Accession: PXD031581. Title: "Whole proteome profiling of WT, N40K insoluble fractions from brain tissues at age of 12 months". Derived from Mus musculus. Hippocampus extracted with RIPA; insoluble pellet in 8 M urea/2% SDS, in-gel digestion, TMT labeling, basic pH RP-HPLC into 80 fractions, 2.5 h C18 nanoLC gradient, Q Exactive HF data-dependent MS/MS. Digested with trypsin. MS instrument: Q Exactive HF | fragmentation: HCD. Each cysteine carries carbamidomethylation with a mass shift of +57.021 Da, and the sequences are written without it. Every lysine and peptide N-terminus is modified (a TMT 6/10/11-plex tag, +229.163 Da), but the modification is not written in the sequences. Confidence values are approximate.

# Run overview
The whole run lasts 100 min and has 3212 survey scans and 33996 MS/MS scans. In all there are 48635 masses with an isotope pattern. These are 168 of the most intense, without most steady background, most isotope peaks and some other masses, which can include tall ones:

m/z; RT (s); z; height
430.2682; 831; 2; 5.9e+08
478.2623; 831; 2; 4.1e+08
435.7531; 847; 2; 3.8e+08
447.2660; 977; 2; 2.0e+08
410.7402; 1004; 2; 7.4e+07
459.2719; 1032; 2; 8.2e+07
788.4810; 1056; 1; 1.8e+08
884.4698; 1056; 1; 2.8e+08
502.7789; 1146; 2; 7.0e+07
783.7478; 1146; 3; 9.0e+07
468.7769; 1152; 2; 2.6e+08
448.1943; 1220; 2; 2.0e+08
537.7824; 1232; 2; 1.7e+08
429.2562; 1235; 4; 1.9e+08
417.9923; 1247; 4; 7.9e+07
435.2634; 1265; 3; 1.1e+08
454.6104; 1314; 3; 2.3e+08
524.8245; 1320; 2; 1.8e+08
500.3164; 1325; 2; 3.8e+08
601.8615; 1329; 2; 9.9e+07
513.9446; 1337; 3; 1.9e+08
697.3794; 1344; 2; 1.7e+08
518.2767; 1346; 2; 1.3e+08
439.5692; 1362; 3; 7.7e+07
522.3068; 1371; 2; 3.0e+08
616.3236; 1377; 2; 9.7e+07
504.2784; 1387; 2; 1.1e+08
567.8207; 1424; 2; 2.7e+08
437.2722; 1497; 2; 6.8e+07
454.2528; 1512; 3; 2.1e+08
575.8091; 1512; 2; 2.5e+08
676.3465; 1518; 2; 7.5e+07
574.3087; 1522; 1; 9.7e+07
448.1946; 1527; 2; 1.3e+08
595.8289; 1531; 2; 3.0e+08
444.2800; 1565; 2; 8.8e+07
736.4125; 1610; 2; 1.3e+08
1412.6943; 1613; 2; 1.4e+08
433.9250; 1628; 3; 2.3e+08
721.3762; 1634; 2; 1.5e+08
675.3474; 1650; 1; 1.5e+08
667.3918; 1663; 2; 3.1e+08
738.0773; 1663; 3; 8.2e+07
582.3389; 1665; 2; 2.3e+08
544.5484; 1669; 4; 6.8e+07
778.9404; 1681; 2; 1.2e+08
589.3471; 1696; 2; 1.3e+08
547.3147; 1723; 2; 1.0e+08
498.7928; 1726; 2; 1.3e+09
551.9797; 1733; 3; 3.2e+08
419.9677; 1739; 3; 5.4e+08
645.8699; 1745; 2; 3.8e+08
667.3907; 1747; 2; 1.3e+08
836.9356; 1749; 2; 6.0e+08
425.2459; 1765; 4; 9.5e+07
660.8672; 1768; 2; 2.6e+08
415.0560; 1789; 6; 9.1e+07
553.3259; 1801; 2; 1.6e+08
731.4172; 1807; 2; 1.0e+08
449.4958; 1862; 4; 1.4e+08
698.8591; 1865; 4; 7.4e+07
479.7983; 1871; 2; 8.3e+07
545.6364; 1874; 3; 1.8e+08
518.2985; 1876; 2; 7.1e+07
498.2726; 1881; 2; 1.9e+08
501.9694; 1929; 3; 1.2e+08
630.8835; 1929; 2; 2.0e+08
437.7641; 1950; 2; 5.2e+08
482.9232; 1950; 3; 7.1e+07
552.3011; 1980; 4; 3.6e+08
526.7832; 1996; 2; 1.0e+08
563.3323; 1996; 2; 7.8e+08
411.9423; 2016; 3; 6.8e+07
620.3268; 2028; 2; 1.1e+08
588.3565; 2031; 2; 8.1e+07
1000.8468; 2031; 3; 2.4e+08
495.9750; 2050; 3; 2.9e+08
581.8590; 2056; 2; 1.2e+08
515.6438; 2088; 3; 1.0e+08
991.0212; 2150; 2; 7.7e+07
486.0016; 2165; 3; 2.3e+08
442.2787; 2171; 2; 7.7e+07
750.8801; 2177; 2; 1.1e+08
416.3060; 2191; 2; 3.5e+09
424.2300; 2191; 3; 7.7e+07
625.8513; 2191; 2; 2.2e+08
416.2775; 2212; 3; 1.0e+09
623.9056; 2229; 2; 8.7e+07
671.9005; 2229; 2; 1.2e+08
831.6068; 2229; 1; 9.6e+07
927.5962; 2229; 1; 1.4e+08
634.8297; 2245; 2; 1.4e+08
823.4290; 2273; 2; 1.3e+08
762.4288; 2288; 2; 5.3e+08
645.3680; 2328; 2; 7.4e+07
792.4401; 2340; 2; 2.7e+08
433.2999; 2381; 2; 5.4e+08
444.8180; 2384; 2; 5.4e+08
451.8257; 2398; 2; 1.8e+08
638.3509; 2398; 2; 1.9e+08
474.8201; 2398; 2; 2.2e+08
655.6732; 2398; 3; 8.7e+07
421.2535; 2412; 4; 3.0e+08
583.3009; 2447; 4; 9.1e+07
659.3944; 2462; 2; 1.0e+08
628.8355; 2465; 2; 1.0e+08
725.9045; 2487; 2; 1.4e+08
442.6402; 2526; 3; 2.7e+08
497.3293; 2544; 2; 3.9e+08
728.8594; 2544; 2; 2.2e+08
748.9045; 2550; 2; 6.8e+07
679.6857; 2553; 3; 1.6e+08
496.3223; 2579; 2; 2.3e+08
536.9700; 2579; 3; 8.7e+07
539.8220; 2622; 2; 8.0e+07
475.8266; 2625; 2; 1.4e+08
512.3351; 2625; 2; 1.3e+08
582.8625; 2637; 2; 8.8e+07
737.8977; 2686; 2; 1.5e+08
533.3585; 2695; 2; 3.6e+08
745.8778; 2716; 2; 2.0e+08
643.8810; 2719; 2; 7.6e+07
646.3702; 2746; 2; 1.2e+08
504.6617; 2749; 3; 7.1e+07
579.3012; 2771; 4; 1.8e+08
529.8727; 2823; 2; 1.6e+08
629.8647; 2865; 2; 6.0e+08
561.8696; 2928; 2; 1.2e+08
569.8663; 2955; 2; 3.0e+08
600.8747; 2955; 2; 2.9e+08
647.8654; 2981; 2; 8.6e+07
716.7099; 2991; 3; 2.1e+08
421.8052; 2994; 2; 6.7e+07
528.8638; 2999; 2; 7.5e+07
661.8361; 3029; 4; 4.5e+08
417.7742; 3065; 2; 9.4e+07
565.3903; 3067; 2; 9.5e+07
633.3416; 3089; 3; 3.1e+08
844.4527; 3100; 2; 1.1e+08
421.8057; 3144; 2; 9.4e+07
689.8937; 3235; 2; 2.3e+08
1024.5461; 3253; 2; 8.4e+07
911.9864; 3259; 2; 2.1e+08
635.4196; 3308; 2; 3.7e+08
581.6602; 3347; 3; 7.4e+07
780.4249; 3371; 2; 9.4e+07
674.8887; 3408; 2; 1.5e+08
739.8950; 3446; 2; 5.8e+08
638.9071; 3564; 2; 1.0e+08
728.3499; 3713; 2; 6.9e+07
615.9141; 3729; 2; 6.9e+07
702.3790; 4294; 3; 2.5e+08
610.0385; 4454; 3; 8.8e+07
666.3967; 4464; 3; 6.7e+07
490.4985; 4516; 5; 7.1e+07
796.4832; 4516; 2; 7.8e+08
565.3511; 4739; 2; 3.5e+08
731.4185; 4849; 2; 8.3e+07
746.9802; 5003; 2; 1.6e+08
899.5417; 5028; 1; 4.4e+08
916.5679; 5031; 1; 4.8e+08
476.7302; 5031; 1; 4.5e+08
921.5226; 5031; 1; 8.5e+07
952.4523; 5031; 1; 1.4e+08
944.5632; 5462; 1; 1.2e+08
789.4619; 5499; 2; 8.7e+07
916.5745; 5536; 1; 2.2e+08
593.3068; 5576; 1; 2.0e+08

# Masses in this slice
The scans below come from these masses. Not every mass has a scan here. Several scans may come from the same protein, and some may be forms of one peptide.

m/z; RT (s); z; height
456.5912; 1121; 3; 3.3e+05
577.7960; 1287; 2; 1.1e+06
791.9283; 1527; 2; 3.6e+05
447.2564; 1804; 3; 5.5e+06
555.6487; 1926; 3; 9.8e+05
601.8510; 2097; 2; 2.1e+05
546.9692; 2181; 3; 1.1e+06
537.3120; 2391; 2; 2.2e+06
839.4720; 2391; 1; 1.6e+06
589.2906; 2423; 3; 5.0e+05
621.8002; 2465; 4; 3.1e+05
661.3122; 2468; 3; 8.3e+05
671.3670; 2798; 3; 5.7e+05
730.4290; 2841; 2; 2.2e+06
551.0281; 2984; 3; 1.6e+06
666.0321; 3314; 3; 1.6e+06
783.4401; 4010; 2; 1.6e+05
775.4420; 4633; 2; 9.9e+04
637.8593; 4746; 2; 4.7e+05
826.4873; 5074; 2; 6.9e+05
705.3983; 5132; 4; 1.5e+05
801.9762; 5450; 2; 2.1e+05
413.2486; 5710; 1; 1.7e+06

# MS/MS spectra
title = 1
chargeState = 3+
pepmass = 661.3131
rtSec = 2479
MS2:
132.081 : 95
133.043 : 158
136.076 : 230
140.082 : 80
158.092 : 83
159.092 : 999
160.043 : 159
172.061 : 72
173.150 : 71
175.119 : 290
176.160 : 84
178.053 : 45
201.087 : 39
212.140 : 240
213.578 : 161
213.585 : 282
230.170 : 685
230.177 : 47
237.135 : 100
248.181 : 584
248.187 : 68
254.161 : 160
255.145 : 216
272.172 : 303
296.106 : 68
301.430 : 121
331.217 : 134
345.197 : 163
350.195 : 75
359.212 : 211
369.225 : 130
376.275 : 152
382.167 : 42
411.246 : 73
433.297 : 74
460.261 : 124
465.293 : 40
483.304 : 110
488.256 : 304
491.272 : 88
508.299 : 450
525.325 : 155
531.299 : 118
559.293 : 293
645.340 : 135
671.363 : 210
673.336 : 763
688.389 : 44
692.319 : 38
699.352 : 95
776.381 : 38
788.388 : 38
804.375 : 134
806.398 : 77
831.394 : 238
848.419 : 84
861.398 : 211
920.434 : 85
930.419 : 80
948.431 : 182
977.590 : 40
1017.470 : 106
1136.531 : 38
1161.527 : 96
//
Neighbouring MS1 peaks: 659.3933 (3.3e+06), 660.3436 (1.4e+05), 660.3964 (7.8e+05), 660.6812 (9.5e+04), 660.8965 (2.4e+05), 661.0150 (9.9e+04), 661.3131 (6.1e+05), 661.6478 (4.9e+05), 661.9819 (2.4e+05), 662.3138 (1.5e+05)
Likeliest peptide: EEANMGSWCYPRPR
Confidence: almost certain, 99%
Annotated peaks:
- C(cam) immonium, 133.043
- Y immonium, 136.076
- y1-NH3, 158.092
- W immonium, 159.092
- y1, 175.119
- internal-EA, 201.087
- cleaved tag, 230.170
- y2-H2O, 254.161
- y2-NH3, 255.145
- y2, 272.172
- a1, 331.217
- b1, 359.212
- y3-NH3, 411.246
- a2, 460.261
- b2, 488.256
- y4-NH3, 508.299
- y4, 525.325
- a3, 531.299
- b3, 559.293
- a4, 645.340
- y5-NH3, 671.363
- b4, 673.336
- y5, 688.389
- a5, 776.381
- b5, 804.375
- y6-NH3, 831.394
- y6, 848.419
- b6, 861.398
- a7, 920.434
- b7-H2O, 930.419
- b7, 948.431
- y7-NH3, 1017.470
- y9-NH3, 1161.527

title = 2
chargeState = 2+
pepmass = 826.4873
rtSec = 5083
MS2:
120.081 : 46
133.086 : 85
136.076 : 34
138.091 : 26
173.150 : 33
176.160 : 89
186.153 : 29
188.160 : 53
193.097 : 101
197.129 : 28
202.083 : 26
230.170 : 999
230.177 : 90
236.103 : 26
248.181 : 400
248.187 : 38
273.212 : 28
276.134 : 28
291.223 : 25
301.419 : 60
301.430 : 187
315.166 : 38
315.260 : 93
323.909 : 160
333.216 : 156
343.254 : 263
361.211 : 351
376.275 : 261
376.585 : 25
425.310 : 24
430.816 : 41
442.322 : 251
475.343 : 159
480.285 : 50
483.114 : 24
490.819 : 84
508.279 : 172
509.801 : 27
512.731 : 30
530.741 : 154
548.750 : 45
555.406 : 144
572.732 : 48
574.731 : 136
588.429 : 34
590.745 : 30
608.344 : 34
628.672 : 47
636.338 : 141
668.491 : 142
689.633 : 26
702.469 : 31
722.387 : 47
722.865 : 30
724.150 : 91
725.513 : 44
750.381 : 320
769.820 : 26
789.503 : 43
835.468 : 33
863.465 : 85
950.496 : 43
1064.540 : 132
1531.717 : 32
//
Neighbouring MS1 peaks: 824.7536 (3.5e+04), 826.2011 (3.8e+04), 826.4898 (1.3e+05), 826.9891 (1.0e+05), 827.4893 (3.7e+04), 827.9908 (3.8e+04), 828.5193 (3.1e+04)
Likeliest peptide: MFQNISNIVK
Confidence: almost certain, 99%
Annotated peaks:
- F immonium, 120.081
- cleaved tag, 230.170
- internal-NIS, 315.166
- a1, 333.216
- b1, 361.211
- y1, 376.275
- y2, 475.343
- a2, 480.285
- b2, 508.279
- y3, 588.429
- a3, 608.344
- b3, 636.338
- y4, 702.469
- a4, 722.387
- b4, 750.381
- y5, 789.503
- a5, 835.468
- b5, 863.465
- b6, 950.496
- b7, 1064.540

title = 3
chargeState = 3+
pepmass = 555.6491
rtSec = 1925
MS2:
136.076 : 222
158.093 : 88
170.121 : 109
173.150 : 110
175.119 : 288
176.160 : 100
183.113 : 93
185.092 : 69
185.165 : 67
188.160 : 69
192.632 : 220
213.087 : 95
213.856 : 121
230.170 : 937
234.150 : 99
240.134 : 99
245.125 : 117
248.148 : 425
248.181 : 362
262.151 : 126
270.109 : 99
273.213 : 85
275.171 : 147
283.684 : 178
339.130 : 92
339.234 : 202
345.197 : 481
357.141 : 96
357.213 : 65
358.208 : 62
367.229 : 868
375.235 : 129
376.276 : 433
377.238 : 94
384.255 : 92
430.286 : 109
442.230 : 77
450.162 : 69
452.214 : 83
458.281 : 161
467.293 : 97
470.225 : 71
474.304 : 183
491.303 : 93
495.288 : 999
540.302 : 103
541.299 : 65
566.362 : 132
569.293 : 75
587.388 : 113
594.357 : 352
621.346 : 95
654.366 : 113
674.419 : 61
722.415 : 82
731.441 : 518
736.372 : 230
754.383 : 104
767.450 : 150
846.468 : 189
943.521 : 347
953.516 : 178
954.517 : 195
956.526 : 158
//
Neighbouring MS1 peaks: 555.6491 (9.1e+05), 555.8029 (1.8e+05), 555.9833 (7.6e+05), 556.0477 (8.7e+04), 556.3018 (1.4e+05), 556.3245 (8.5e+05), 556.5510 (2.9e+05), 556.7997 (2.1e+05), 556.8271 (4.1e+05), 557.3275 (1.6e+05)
Likeliest peptide: HQVQPDGSLVISR
Confidence: almost certain, 99%
Annotated peaks:
- y1-NH3, 158.093
- y1, 175.119
- internal-PD-CO, 185.092
- internal-PD, 213.087
- cleaved tag, 230.170
- y2-NH3, 245.125
- b2^2, 248.148
- y2, 262.151
- internal-PDG, 270.109
- a1, 339.234
- internal-PDGS, 357.141
- internal-GSLV, 357.213
- y3-NH3, 358.208
- b1, 367.229
- y3, 375.235
- a2, 467.293
- internal-PDGSL, 470.225
- y4, 474.304
- b2, 495.288
- a3, 566.362
- internal-PDGSLV, 569.293
- y5, 587.388
- b3, 594.357
- y6, 674.419
- b4, 722.415
- y7, 731.441
- y8, 846.468
- y9, 943.521

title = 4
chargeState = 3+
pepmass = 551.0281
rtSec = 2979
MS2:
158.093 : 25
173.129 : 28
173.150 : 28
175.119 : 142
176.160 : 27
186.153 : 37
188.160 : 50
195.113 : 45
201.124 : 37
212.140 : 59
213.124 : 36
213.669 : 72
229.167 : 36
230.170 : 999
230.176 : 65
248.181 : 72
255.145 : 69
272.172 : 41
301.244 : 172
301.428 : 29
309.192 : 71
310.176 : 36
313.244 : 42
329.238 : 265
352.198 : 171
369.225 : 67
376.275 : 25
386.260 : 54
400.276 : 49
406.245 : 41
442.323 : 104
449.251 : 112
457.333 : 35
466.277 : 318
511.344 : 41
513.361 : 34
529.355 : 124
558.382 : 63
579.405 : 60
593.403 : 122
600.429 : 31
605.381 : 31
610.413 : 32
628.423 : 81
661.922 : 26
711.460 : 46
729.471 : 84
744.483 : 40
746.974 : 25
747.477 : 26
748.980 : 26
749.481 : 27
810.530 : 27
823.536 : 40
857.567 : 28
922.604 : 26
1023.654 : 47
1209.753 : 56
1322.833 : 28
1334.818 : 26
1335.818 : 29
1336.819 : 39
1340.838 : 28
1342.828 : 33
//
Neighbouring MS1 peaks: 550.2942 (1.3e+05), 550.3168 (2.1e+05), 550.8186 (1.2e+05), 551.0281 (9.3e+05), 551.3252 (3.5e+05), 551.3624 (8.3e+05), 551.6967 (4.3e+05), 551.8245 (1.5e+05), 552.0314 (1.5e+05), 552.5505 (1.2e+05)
Likeliest peptide: VISVTVKPPPR
Confidence: almost certain, 99%
Annotated peaks:
- y1-NH3, 158.093
- internal-IS-CO, 173.129
- y1, 175.119
- internal-PP, 195.113
- internal-IS, 201.124
- cleaved tag, 230.170
- y2-NH3, 255.145
- y2, 272.172
- a1, 301.244
- b1, 329.238
- y3-NH3, 352.198
- y3, 369.225
- b2, 442.323
- y4-NH3, 449.251
- internal-VK, 457.333
- y4, 466.277
- b3-H2O, 511.344
- b3, 529.355
- internal-TVK, 558.382
- b7^2, 593.403
- a4, 600.429
- y9^2, 605.381
- b4-H2O, 610.413
- b4, 628.423
- y10^2, 661.922
- b5-H2O, 711.460
- b5, 729.471
- b6-H2O, 810.530
- y5, 823.536
- y6, 922.604
- y7, 1023.654
- y9, 1209.753
- y10, 1322.833

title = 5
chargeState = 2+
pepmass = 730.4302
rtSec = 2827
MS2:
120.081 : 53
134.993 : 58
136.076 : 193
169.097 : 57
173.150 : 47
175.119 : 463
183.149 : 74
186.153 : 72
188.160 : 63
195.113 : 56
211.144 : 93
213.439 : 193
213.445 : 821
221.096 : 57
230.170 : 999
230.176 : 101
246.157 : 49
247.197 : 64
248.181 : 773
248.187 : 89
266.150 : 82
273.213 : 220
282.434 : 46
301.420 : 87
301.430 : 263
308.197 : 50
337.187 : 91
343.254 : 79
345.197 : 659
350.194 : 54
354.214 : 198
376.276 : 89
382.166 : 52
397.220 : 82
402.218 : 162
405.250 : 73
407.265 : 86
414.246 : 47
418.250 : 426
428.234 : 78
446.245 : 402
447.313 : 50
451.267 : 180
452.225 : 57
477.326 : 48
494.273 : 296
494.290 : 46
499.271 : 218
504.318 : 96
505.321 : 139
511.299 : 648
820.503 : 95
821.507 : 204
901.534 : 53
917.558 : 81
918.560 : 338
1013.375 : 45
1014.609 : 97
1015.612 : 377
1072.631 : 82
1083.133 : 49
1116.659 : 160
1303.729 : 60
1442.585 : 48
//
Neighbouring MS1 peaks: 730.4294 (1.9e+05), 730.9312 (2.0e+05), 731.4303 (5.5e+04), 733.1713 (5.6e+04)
Likeliest peptide: DTPPPLVPPAAR
Confidence: almost certain, 99%
Annotated peaks:
- y1, 175.119
- cleaved tag, 230.170
- y2, 246.157
- internal-PPA, 266.150
- internal-PPL, 308.197
- internal-PPAA, 337.187
- b1, 345.197
- y4-NH3, 397.220
- internal-PPPL, 405.250
- internal-PPLV, 407.265
- y4, 414.246
- a2, 418.250
- b2-H2O, 428.234
- b2, 446.245
- y5-NH3, 494.273
- internal-PPPLV, 504.318
- y5, 511.299
- y8, 820.503
- y9, 917.558
- y10, 1014.609

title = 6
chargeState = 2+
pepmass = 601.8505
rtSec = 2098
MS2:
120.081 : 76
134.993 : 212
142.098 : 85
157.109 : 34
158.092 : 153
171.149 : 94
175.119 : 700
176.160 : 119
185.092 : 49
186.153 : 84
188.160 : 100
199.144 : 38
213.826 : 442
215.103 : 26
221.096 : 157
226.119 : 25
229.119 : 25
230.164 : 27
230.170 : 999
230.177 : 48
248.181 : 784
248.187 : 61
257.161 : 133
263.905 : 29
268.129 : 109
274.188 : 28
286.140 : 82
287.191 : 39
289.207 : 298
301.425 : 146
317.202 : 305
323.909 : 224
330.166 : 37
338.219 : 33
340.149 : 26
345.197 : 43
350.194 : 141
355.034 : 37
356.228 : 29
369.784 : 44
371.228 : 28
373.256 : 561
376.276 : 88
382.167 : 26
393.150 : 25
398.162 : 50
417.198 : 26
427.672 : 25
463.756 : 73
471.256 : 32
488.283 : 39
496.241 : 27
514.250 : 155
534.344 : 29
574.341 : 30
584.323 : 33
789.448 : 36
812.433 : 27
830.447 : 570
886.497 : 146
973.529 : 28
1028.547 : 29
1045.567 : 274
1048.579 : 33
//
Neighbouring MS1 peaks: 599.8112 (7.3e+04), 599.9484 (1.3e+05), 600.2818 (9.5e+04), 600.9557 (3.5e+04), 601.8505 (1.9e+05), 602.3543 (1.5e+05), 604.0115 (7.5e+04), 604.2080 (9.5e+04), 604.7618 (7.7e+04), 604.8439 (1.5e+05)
Likeliest peptide: SPSTIDVVR
Confidence: almost certain, 99%
Annotated peaks:
- y1-H2O, 157.109
- y1-NH3, 158.092
- y1, 175.119
- cleaved tag, 230.170
- y2-NH3, 257.161
- internal-PST-H2O, 268.129
- y2, 274.188
- internal-PST, 286.140
- a1, 289.207
- b1, 317.202
- internal-TID, 330.166
- y3-NH3, 356.228
- y3, 373.256
- internal-STID, 417.198
- y4-NH3, 471.256
- y4, 488.283
- internal-PSTID, 514.250
- b4-H2O, 584.323
- y7, 789.448
- b6-H2O, 812.433
- b6, 830.447
- y8, 886.497

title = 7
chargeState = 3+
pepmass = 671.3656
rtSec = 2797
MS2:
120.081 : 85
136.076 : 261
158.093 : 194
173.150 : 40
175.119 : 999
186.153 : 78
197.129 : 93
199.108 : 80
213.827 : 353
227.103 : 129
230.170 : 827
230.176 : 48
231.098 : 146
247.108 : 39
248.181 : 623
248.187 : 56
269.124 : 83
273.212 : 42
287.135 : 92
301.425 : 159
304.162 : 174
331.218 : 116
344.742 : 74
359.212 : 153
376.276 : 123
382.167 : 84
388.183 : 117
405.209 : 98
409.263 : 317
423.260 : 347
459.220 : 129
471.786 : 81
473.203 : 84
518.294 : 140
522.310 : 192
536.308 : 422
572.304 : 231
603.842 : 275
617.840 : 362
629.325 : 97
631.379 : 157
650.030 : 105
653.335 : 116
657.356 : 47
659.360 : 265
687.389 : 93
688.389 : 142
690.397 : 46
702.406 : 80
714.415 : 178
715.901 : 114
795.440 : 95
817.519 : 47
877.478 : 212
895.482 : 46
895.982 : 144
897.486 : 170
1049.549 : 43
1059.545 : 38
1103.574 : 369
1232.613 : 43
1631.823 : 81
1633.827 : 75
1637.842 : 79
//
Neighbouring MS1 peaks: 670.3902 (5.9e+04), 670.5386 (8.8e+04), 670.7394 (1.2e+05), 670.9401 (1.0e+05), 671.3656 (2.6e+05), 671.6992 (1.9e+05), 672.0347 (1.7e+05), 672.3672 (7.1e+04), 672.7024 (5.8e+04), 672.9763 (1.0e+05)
Likeliest peptide: EKEPEYM[Oxidation]LLTER
Confidence: almost certain, 99%
Annotated peaks:
- Y immonium, 136.076
- y1-NH3, 158.093
- y1, 175.119
- cleaved tag, 230.170
- y2-NH3, 287.135
- y2, 304.162
- a1, 331.218
- b1, 359.212
- y3-NH3, 388.183
- y3, 405.209
- b3^2, 423.260
- b4^2, 471.786
- y4, 518.294
- b5^2, 536.308
- b6^2, 617.840
- y5, 631.379
- prec-CH4SO^3, 650.030
- y6-CH4SO, 714.415
- b9-H2O^2, 795.440
- a3, 817.519
- y7-CH4SO, 877.478
- y9-CH4SO, 1103.574
- y10-CH4SO, 1232.613

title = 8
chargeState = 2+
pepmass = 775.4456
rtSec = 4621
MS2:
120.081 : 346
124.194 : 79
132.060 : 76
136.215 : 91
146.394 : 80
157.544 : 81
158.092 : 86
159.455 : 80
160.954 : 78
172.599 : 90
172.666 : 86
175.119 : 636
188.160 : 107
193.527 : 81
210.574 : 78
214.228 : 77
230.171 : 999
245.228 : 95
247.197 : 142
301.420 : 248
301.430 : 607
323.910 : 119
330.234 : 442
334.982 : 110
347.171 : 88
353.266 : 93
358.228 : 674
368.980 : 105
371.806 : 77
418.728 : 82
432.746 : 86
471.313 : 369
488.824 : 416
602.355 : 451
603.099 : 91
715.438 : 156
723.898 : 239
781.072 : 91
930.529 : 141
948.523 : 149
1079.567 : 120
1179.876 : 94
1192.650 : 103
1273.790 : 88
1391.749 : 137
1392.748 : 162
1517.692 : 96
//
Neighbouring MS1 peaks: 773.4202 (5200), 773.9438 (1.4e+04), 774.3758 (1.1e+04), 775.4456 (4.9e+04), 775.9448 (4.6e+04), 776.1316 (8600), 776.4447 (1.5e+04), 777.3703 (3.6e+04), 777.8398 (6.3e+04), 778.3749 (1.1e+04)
Likeliest peptide: QLMLSQFAQVR
Confidence: highly likely, 90%
Annotated peaks:
- F immonium, 120.081
- y1-NH3, 158.092
- y1, 175.119
- cleaved tag, 230.171
- a1, 330.234
- internal-QFA, 347.171
- b1, 358.228
- b2, 471.313
- b3, 602.355
- b4, 715.438
- b6, 930.529
- y8, 948.523
- y9, 1079.567
- y10, 1192.650

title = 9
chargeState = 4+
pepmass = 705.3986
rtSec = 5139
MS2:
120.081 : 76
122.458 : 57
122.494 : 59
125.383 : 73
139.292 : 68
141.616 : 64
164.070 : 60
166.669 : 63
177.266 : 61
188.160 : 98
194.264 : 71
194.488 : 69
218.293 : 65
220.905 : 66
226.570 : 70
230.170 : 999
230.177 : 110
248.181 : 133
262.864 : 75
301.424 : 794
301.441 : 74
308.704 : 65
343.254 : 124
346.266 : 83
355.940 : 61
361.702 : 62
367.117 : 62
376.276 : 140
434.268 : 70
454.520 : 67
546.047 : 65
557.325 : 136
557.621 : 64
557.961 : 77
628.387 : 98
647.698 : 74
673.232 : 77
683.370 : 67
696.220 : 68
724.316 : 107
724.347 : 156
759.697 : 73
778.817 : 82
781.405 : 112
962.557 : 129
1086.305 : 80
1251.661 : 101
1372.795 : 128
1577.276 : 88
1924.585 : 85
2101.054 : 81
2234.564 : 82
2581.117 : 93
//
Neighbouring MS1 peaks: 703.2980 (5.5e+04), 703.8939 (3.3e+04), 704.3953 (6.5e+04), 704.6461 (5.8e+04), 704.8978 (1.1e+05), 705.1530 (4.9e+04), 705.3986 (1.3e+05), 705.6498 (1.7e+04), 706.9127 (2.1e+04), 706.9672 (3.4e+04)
Likeliest peptide: none found

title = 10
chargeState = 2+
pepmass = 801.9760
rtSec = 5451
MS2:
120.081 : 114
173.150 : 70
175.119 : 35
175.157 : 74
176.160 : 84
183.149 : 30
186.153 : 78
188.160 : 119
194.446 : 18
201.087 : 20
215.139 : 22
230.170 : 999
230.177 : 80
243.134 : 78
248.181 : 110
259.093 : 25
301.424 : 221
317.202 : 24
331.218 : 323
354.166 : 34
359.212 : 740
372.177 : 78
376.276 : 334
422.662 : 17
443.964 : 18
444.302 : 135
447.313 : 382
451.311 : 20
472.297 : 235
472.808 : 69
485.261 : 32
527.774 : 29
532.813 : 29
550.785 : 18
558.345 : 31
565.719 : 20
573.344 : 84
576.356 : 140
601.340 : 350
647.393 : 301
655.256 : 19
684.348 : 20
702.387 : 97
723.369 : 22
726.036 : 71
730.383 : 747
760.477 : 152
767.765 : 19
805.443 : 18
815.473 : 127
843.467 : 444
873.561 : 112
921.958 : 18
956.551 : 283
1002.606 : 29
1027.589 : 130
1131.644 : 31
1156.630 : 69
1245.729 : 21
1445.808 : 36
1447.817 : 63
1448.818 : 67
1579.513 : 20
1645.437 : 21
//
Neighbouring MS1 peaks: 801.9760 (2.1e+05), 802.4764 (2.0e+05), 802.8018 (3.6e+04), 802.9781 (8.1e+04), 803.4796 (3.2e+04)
Likeliest peptide: EIEELLAEAK
Confidence: almost certain, 99%
Annotated peaks:
- internal-AE, 201.087
- internal-IE-CO, 215.139
- cleaved tag, 230.170
- internal-IE, 243.134
- internal-EE, 259.093
- a1, 331.218
- internal-IEE-H2O, 354.166
- b1, 359.212
- internal-IEE, 372.177
- y1, 376.276
- a2, 444.302
- y2, 447.313
- b2, 472.297
- internal-IEEL, 485.261
- y3-H2O, 558.345
- a3, 573.344
- y3, 576.356
- b3, 601.340
- y4, 647.393
- a4, 702.387
- b4, 730.383
- y5, 760.477
- a5, 815.473
- b5, 843.467
- y6, 873.561
- b6, 956.551
- y7, 1002.606
- b7, 1027.589
- y8, 1131.644
- b8, 1156.630

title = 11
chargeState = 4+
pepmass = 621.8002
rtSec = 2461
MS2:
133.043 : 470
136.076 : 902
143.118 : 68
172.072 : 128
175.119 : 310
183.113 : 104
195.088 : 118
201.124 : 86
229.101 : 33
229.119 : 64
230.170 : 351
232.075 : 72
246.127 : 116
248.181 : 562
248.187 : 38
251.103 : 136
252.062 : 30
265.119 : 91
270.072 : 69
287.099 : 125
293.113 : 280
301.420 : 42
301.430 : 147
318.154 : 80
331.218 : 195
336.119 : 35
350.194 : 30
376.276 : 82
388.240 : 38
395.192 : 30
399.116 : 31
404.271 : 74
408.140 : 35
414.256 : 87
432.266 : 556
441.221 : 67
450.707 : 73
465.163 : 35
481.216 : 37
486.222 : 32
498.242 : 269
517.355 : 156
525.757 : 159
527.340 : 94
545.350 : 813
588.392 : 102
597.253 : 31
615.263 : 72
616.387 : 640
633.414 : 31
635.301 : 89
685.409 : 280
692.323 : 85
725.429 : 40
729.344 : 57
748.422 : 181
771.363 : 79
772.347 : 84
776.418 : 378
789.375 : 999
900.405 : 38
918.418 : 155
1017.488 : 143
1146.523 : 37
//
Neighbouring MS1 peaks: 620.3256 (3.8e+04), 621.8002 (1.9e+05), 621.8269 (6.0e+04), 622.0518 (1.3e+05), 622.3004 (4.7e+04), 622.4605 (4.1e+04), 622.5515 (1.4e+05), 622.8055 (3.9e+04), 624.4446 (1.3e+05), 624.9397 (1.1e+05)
Likeliest peptide: TTLACLNGDYEVEPGHGHER
Confidence: almost certain, 99%
Annotated peaks:
- C(cam) immonium, 133.043
- Y immonium, 136.076
- internal-NG, 172.072
- y1, 175.119
- internal-GH, 195.088
- internal-EV-CO, 201.124
- internal-EV, 229.119
- cleaved tag, 230.170
- internal-AC, 232.075
- internal-YE-CO, 265.119
- internal-NGD, 287.099
- internal-YE, 293.113
- y5^2, 318.154
- b1, 331.218
- internal-GDY, 336.119
- y7^2, 395.192
- a2, 404.271
- internal-DYE, 408.140
- b2-H2O, 414.256
- b2, 432.266
- y3, 441.221
- y8-H2O^2, 450.707
- internal-GDYE, 465.163
- y4-NH3, 481.216
- internal-PGHGH, 486.222
- y4, 498.242
- a3, 517.355
- b3-H2O, 527.340
- b3, 545.350
- a4, 588.392
- internal-PGHGHE, 615.263
- b4, 616.387
- y5, 635.301
- y6, 692.323
- a5, 748.422
- y7-H2O, 771.363
- y7-NH3, 772.347
- b5, 776.418
- y7, 789.375
- y8-H2O, 900.405
- y8, 918.418
- y9, 1017.488
- y10, 1146.523

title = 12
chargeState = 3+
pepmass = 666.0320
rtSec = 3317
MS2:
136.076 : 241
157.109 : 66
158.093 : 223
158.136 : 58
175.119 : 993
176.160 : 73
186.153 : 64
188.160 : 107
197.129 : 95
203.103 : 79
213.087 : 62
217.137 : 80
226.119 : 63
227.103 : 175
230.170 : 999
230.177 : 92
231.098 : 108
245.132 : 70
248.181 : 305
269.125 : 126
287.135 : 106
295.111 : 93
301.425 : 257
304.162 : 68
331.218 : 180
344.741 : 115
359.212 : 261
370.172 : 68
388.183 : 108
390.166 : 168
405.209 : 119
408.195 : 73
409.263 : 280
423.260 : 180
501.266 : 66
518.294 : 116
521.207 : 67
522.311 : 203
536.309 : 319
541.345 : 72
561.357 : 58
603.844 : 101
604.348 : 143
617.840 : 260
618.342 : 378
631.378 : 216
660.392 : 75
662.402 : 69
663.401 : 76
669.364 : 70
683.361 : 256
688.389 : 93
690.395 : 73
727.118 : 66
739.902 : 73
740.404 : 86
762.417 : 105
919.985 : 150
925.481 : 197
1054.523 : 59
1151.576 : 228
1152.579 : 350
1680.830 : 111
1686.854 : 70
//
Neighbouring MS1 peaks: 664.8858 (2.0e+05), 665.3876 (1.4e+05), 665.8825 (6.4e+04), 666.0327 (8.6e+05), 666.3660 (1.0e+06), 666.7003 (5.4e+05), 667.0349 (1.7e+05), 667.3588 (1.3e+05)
Compared with scan 7, this peptide measures about 16.00 Da lighter. The peaks in common include scan 7's b3^2, b5^2, b6^2, y1, y2, y3, y4 and y5.
Likeliest peptide: EKEPEYMLLTER
Confidence: almost certain, 99%
Annotated peaks:
- Y immonium, 136.076
- y1-H2O, 157.109
- y1-NH3, 158.093
- y1, 175.119
- internal-TE-CO, 203.103
- internal-TE-H2O, 213.087
- internal-ML-CO, 217.137
- internal-EP, 227.103
- cleaved tag, 230.170
- internal-TE, 231.098
- internal-ML, 245.132
- y2-NH3, 287.135
- internal-YM, 295.111
- y2, 304.162
- a1, 331.218
- b1, 359.212
- y3-NH3, 388.183
- internal-PEY, 390.166
- y3, 405.209
- internal-YML, 408.195
- b3^2, 423.260
- y4-NH3, 501.266
- y4, 518.294
- internal-PEYM, 521.207
- b5^2, 536.309
- b6^2, 617.840
- b6^2 iso1, 618.342
- y5, 631.378
- b7^2, 683.361
- b8^2, 739.902
- b8^2 iso1, 740.404
- y6, 762.417
- y7, 925.481
- y8, 1054.523
- y9, 1151.576

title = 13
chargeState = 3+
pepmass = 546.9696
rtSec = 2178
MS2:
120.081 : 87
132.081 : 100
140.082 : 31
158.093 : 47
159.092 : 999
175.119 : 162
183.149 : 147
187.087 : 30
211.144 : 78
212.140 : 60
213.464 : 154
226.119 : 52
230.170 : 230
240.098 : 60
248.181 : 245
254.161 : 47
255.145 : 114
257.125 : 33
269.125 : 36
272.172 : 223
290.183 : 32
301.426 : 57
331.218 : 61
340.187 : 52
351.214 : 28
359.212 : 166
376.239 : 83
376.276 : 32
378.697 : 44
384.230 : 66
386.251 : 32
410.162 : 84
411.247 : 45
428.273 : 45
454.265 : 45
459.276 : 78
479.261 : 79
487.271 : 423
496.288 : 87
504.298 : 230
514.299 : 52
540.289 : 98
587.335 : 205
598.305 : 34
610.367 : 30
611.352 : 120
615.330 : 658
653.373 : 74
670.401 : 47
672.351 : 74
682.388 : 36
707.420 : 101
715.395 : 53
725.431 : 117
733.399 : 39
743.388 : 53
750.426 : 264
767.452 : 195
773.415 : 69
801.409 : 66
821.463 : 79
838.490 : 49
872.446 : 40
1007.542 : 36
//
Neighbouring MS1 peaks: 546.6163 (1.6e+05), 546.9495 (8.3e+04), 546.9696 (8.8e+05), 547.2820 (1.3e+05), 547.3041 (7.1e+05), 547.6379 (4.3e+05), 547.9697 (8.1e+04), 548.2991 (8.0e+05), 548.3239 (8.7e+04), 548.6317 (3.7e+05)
Likeliest peptide: EQQWAPLERPR
Confidence: almost certain, 99%
Annotated peaks:
- y1-NH3, 158.093
- W immonium, 159.092
- y1, 175.119
- internal-PL-CO, 183.149
- internal-PL, 211.144
- cleaved tag, 230.170
- y2-H2O, 254.161
- y2-NH3, 255.145
- internal-QQ, 257.125
- y2, 272.172
- a1, 331.218
- internal-PLE, 340.187
- b1, 359.212
- y6^2, 384.230
- y3-NH3, 411.247
- y3, 428.273
- a2, 459.276
- b2, 487.271
- internal-PLER, 496.288
- y4-NH3, 540.289
- a3, 587.335
- b3-NH3, 598.305
- b3, 615.330
- y5-NH3, 653.373
- y5, 670.401
- y6-NH3, 750.426
- y6, 767.452
- a4, 773.415
- b4, 801.409
- y7-NH3, 821.463
- y7, 838.490
- b5, 872.446
- y8-NH3, 1007.542

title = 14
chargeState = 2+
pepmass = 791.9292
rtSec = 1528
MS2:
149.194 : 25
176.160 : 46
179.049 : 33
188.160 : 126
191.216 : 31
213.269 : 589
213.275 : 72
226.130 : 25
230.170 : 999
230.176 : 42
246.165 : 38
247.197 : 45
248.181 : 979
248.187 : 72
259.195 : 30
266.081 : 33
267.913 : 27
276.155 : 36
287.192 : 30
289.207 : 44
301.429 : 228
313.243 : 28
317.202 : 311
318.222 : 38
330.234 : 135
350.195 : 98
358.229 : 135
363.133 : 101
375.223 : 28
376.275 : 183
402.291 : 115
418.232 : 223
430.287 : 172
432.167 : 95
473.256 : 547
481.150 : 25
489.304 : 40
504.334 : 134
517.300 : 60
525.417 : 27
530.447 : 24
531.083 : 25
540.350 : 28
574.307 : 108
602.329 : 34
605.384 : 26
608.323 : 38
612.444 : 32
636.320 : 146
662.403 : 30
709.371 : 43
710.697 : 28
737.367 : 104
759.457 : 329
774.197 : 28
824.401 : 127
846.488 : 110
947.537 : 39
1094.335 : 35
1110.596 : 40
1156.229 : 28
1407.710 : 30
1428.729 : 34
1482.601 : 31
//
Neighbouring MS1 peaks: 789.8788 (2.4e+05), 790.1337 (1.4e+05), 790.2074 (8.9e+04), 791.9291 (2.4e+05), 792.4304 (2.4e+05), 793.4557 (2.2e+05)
Likeliest peptide: QDYTSPGTQK
Confidence: almost certain, 99%
Annotated peaks:
- cleaved tag, 230.170
- a1, 330.234
- b1, 358.229
- y1, 376.275
- b2, 473.256
- y2, 504.334
- y3, 605.384
- a3, 608.323
- b3, 636.320
- y4, 662.403
- a4, 709.371
- b4, 737.367
- y5, 759.457
- b5, 824.401
- y6, 846.488
- y7, 947.537
- y8, 1110.596

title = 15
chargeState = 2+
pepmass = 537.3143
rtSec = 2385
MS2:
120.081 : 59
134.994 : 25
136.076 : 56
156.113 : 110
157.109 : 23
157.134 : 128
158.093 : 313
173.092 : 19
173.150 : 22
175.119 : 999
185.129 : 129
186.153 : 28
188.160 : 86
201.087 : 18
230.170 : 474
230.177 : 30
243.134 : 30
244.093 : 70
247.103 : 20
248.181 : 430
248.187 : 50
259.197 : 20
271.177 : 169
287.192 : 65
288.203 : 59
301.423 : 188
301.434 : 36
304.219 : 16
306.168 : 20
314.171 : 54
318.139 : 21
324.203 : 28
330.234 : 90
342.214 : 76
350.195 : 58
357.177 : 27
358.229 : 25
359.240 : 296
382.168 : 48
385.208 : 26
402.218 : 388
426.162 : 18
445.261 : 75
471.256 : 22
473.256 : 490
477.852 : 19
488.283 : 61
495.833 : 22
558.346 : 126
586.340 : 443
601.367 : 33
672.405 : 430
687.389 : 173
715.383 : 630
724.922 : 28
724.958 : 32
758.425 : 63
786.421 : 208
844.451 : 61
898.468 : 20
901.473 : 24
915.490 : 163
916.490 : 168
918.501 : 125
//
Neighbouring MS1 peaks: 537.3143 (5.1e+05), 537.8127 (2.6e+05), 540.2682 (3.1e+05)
Likeliest peptide: GDALEALR
Confidence: almost certain, 99%
Annotated peaks:
- y1-H2O, 157.109
- internal-AL-CO, 157.134
- y1-NH3, 158.093
- internal-EA-CO, 173.092
- y1, 175.119
- internal-AL, 185.129
- internal-EA, 201.087
- cleaved tag, 230.170
- internal-LE, 243.134
- a1, 259.197
- y2-NH3, 271.177
- b1, 287.192
- y2, 288.203
- internal-ALE, 314.171
- y3-NH3, 342.214
- y3, 359.240
- internal-ALEA, 385.208
- b2, 402.218
- a3, 445.261
- y4-NH3, 471.256
- b3, 473.256
- y4, 488.283
- a4, 558.346
- b4, 586.340
- y5, 601.367
- y6, 672.405
- a5, 687.389
- b5, 715.383
- a6, 758.425
- b6, 786.421

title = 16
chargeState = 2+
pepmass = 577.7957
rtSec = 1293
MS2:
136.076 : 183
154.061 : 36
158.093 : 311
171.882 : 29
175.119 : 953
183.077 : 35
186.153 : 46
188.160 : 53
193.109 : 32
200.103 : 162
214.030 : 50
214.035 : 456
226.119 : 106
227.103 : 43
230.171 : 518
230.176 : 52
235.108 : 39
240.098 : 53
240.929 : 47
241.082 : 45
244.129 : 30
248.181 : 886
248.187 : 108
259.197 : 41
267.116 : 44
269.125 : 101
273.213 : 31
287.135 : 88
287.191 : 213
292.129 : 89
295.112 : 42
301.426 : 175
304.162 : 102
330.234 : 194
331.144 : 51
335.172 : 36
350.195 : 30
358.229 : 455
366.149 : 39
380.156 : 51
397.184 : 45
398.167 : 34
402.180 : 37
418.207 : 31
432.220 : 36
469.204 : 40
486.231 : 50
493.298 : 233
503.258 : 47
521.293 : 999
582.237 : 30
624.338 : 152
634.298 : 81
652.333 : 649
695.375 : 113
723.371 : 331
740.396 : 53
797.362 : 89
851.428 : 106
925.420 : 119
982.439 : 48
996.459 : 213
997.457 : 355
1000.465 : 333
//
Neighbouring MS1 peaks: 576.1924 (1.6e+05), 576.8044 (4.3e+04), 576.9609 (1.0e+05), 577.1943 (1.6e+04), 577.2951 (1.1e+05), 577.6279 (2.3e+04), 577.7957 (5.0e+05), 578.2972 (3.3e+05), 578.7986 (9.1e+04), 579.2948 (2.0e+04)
Likeliest peptide: GAYMAQER
Confidence: almost certain, 99%
Annotated peaks:
- Y immonium, 136.076
- y1-NH3, 158.093
- y1, 175.119
- internal-AQ, 200.103
- cleaved tag, 230.171
- internal-AY, 235.108
- a1, 259.197
- internal-YM-CO, 267.116
- y2-NH3, 287.135
- b1, 287.191
- internal-YM, 295.112
- y2, 304.162
- a2, 330.234
- internal-MAQ, 331.144
- b2, 358.229
- internal-AYM, 366.149
- y3, 432.220
- y4-NH3, 486.231
- a3, 493.298
- y4, 503.258
- b3, 521.293
- a4, 624.338
- y5, 634.298
- b4, 652.333
- a5, 695.375
- b5, 723.371
- y6, 797.362
- b6, 851.428

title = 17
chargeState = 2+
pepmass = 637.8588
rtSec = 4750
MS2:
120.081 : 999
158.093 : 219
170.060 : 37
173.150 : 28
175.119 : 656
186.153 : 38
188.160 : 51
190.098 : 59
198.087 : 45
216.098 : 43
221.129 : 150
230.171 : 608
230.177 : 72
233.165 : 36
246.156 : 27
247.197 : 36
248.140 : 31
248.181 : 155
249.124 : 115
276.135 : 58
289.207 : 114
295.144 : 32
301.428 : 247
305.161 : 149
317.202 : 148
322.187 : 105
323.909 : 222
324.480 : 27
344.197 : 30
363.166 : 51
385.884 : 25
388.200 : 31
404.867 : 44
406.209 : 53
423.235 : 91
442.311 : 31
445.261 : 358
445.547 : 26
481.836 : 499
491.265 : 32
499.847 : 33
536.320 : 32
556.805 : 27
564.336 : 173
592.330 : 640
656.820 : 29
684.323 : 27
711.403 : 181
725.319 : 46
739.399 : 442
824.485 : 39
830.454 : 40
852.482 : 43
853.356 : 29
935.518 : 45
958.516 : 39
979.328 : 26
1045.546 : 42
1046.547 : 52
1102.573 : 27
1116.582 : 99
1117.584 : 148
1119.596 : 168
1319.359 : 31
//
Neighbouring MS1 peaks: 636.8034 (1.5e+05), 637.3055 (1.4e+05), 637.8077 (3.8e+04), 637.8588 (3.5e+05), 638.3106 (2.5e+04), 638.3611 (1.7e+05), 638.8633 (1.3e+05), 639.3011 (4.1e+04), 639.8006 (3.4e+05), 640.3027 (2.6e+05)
Likeliest peptide: SQFFITFR
Confidence: almost certain, 99%
Annotated peaks:
- F immonium, 120.081
- y1-NH3, 158.093
- y1, 175.119
- internal-TF-CO, 221.129
- cleaved tag, 230.171
- internal-QF-CO, 248.140
- internal-TF, 249.124
- internal-QF, 276.135
- a1, 289.207
- internal-FF, 295.144
- y2-NH3, 305.161
- b1, 317.202
- y2, 322.187
- y3-NH3, 406.209
- y3, 423.235
- b2, 445.261
- y4, 536.320
- a3, 564.336
- b3, 592.330
- a4, 711.403
- b4, 739.399
- a5, 824.485
- y6, 830.454
- b5, 852.482
- b6-H2O, 935.518
- y7, 958.516

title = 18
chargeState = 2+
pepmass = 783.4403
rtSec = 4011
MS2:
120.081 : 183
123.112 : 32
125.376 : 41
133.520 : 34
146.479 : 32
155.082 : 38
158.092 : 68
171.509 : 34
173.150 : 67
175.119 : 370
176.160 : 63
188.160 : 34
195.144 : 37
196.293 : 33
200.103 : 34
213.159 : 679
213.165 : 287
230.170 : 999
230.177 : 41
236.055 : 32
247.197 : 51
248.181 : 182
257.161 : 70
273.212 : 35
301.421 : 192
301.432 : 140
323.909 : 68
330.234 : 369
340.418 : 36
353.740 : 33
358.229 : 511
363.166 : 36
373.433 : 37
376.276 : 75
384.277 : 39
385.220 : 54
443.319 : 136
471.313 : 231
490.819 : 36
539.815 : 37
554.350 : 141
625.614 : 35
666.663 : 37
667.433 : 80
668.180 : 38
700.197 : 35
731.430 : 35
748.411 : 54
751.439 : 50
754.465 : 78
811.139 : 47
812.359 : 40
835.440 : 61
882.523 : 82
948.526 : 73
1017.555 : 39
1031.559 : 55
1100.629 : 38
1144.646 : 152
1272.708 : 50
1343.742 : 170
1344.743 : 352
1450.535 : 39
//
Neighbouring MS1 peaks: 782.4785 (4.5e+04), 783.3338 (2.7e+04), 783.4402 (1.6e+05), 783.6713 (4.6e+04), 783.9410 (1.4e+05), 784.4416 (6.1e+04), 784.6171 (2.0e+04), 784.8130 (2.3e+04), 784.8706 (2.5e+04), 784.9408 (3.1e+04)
Compared with scan 8, this peptide measures about 15.99 Da heavier. The peaks in common include that scan's b1, b2, y1 and y8. Shifted by that mass: scan 8's b4 to 731.430.
Likeliest peptide: QLM[Oxidation]LSQFAQVR
Confidence: almost certain, 99%
Annotated peaks:
- F immonium, 120.081
- y1-NH3, 158.092
- y1, 175.119
- cleaved tag, 230.170
- y2-NH3, 257.161
- a1, 330.234
- b1, 358.229
- internal-SQF, 363.166
- y3-NH3, 385.220
- a2, 443.319
- b2, 471.313
- b3-CH4SO, 554.350
- b4-CH4SO, 667.433
- b4, 731.430
- y6, 748.411
- prec-CH4SO^2, 751.439
- b5-CH4SO, 754.465
- y7, 835.440
- b6-CH4SO, 882.523
- y8, 948.526
- y9-CH4SO, 1031.559
- b8-CH4SO, 1100.629
- y10-CH4SO, 1144.646

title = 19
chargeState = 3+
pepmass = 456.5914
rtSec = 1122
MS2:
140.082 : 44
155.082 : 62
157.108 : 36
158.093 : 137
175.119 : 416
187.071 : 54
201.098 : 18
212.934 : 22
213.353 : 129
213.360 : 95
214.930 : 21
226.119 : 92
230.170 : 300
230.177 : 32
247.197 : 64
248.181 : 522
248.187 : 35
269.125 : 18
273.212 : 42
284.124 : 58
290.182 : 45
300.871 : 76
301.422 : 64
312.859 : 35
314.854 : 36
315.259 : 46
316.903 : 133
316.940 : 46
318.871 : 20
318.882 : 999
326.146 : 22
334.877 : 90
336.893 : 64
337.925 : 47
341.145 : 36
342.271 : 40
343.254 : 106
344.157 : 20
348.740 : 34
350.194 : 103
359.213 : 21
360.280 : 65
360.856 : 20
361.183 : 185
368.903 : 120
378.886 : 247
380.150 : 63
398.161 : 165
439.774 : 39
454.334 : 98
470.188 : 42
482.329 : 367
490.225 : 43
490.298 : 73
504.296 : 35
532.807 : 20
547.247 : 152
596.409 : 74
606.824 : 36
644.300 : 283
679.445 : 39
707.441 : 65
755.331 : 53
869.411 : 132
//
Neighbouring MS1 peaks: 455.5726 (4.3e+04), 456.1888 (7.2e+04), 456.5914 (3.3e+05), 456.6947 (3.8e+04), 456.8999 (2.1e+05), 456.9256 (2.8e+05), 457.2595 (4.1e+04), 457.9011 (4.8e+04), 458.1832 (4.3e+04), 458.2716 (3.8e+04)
Likeliest peptide: IRPQPGEGER
Confidence: almost certain, 99%
Annotated peaks:
- y1-H2O, 157.108
- y1-NH3, 158.093
- y1, 175.119
- cleaved tag, 230.170
- internal-PGE, 284.124
- a1, 315.259
- internal-PGEG, 341.145
- b1, 343.254
- y3-NH3, 344.157
- y3, 361.183
- b6^2, 439.774
- internal-PGEGE, 470.188
- b2-NH3, 482.329
- y4, 490.225
- b7^2, 504.296
- b8^2, 532.807
- y5, 547.247
- b3, 596.409
- y6, 644.300
- b4-NH3, 707.441
- y7-NH3, 755.331
- y8, 869.411

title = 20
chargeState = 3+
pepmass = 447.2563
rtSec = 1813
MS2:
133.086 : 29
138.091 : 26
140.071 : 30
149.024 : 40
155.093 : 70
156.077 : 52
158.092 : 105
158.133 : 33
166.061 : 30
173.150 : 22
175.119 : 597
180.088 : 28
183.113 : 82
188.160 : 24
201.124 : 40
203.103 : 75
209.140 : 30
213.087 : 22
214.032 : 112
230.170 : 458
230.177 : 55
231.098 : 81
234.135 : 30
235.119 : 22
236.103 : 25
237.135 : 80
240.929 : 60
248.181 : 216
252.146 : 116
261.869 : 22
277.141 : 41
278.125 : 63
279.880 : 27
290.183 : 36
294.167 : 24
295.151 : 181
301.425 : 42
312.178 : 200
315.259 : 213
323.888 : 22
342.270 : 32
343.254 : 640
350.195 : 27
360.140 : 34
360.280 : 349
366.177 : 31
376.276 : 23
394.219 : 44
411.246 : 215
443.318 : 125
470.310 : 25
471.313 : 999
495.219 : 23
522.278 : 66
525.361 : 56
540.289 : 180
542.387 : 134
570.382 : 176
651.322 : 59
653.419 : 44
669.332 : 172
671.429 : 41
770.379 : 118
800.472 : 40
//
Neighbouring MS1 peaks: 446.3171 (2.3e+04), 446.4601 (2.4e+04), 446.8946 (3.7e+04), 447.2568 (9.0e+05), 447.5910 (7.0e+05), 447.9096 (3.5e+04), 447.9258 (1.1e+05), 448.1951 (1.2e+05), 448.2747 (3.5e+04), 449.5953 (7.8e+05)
Likeliest peptide: IQVTEEVHR
Confidence: almost certain, 99%
Annotated peaks:
- y1-NH3, 158.092
- y1, 175.119
- internal-VT-H2O, 183.113
- internal-VT, 201.124
- internal-TE-CO, 203.103
- internal-VH-CO, 209.140
- internal-TE-H2O, 213.087
- cleaved tag, 230.170
- internal-TE, 231.098
- internal-VH, 237.135
- y2-H2O, 294.167
- y2-NH3, 295.151
- y2, 312.178
- a1, 315.259
- b1, 343.254
- internal-TEE, 360.140
- internal-EVH, 366.177
- y3-NH3, 394.219
- y3, 411.246
- a2, 443.318
- b2, 471.313
- internal-EEVH, 495.219
- y4-H2O, 522.278
- y4, 540.289
- a3, 542.387
- b3, 570.382
- y5-H2O, 651.322
- b4-H2O, 653.419
- y5, 669.332
- b4, 671.429
- y6, 770.379
- b5, 800.472

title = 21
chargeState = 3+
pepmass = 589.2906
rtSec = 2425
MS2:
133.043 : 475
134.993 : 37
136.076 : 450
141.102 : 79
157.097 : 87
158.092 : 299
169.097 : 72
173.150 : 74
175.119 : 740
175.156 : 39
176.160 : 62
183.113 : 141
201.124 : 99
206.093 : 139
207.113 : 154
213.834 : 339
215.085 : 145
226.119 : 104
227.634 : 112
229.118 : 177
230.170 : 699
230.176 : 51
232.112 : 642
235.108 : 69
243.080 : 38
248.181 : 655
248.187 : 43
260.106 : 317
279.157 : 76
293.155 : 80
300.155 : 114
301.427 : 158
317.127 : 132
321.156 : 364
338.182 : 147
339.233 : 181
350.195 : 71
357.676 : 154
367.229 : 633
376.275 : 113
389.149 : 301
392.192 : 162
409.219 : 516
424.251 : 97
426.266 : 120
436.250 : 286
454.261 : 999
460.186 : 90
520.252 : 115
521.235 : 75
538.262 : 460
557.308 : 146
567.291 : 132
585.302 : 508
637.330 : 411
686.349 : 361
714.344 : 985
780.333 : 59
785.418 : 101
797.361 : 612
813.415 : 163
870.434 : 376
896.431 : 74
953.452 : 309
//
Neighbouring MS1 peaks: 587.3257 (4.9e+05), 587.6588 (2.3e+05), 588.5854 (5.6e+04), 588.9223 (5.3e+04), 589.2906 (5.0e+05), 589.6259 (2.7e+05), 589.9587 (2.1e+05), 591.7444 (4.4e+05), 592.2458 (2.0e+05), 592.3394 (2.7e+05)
Likeliest peptide: HSMEVGVCVEAYR
Confidence: almost certain, 99%
Annotated peaks:
- C(cam) immonium, 133.043
- Y immonium, 136.076
- internal-VG, 157.097
- y1-NH3, 158.092
- y1, 175.119
- internal-EV-CO, 201.124
- internal-AY-CO, 207.113
- b2^2, 227.634
- internal-EV, 229.118
- cleaved tag, 230.170
- internal-VC-CO, 232.112
- internal-AY, 235.108
- internal-VC, 260.106
- b3^2, 293.155
- internal-VEA, 300.155
- internal-GVC, 317.127
- y2-NH3, 321.156
- y2, 338.182
- a1, 339.233
- b4^2, 357.676
- b1, 367.229
- internal-CVE, 389.149
- y3-NH3, 392.192
- y3, 409.219
- a2, 426.266
- b2-H2O, 436.250
- b2, 454.261
- internal-CVEA, 460.186
- y4-H2O, 520.252
- y4-NH3, 521.235
- y4, 538.262
- a3, 557.308
- b3-H2O, 567.291
- b3, 585.302
- y5, 637.330
- a4, 686.349
- b4, 714.344
- y6-NH3, 780.333
- a5, 785.418
- y6, 797.361
- b5, 813.415
- b6, 870.434
- y7, 896.431
- y8, 953.452

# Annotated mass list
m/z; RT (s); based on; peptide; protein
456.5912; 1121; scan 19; IRPQPGEGER; Acot11
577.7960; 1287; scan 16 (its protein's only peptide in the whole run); GAYMAQER; Prodh (rests on one peptide)
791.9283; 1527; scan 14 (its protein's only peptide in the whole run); QDYTSPGTQK; Taf2 (rests on one peptide)
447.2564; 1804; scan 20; IQVTEEVHR; Adcy1
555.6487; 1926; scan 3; HQVQPDGSLVISR; Papln
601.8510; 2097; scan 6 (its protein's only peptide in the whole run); SPSTIDVVR; Xirp1 (rests on one peptide)
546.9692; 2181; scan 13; EQQWAPLERPR; Papln
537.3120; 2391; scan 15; GDALEALR; Ubac2
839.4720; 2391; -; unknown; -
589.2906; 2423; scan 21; HSMEVGVCVEAYR; Acot11
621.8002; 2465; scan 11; TTLACLNGDYEVEPGHGHER; Adcy1
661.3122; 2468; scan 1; EEANMGSWCYPRPR; Gprasp2
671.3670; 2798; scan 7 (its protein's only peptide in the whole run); EKEPEYM[Oxidation]LLTER; Stau1 (rests on one peptide)
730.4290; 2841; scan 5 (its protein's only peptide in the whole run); DTPPPLVPPAAR; Wdr77 (rests on one peptide)
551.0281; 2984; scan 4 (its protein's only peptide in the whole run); VISVTVKPPPR; Adgrb1 (rests on one peptide)
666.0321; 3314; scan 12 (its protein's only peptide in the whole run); EKEPEYMLLTER; Stau1 (rests on one peptide)
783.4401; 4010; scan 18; QLM[Oxidation]LSQFAQVR; Ubac2
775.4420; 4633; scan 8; QLMLSQFAQVR; Ubac2
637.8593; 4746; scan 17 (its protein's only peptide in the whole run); SQFFITFR; Ppil2 (rests on one peptide)
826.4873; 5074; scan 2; MFQNISNIVK; Gprasp2
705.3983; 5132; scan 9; unknown; -
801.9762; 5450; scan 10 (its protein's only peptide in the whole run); EIEELLAEAK; Kctd10 (rests on one peptide)
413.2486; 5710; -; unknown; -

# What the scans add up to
- Scans 1 and 2: 2 peptides of G-protein coupled receptor-associated sorting protein 2 (Gprasp2, Q8BUY8). These scans cover residues 197-210 and 773-782 of its 826 residues.
- Scans 3 and 13: 2 peptides of Papilin (Papln, Q9EPX2). These scans cover residues 574-584 and 1089-1101 of its 1280 residues.
- Scans 8, 15 and 18: 2 peptides of Ubiquitin-associated domain-containing protein 2 (Ubac2, Q8R1K1). These scans cover residues 253-263 and 322-329 of its 345 residues.
- Scans 11 and 20: 2 peptides of Adenylate cyclase type 1 (Adcy1, O88444). These scans cover residues 442-461 and 1017-1025 of its 1118 residues.
- Scans 19 and 21: 2 peptides of Acyl-coenzyme A thioesterase 11 (Acot11, Q8VHQ9). These scans cover residues 295-307 and 339-348 of its 594 residues.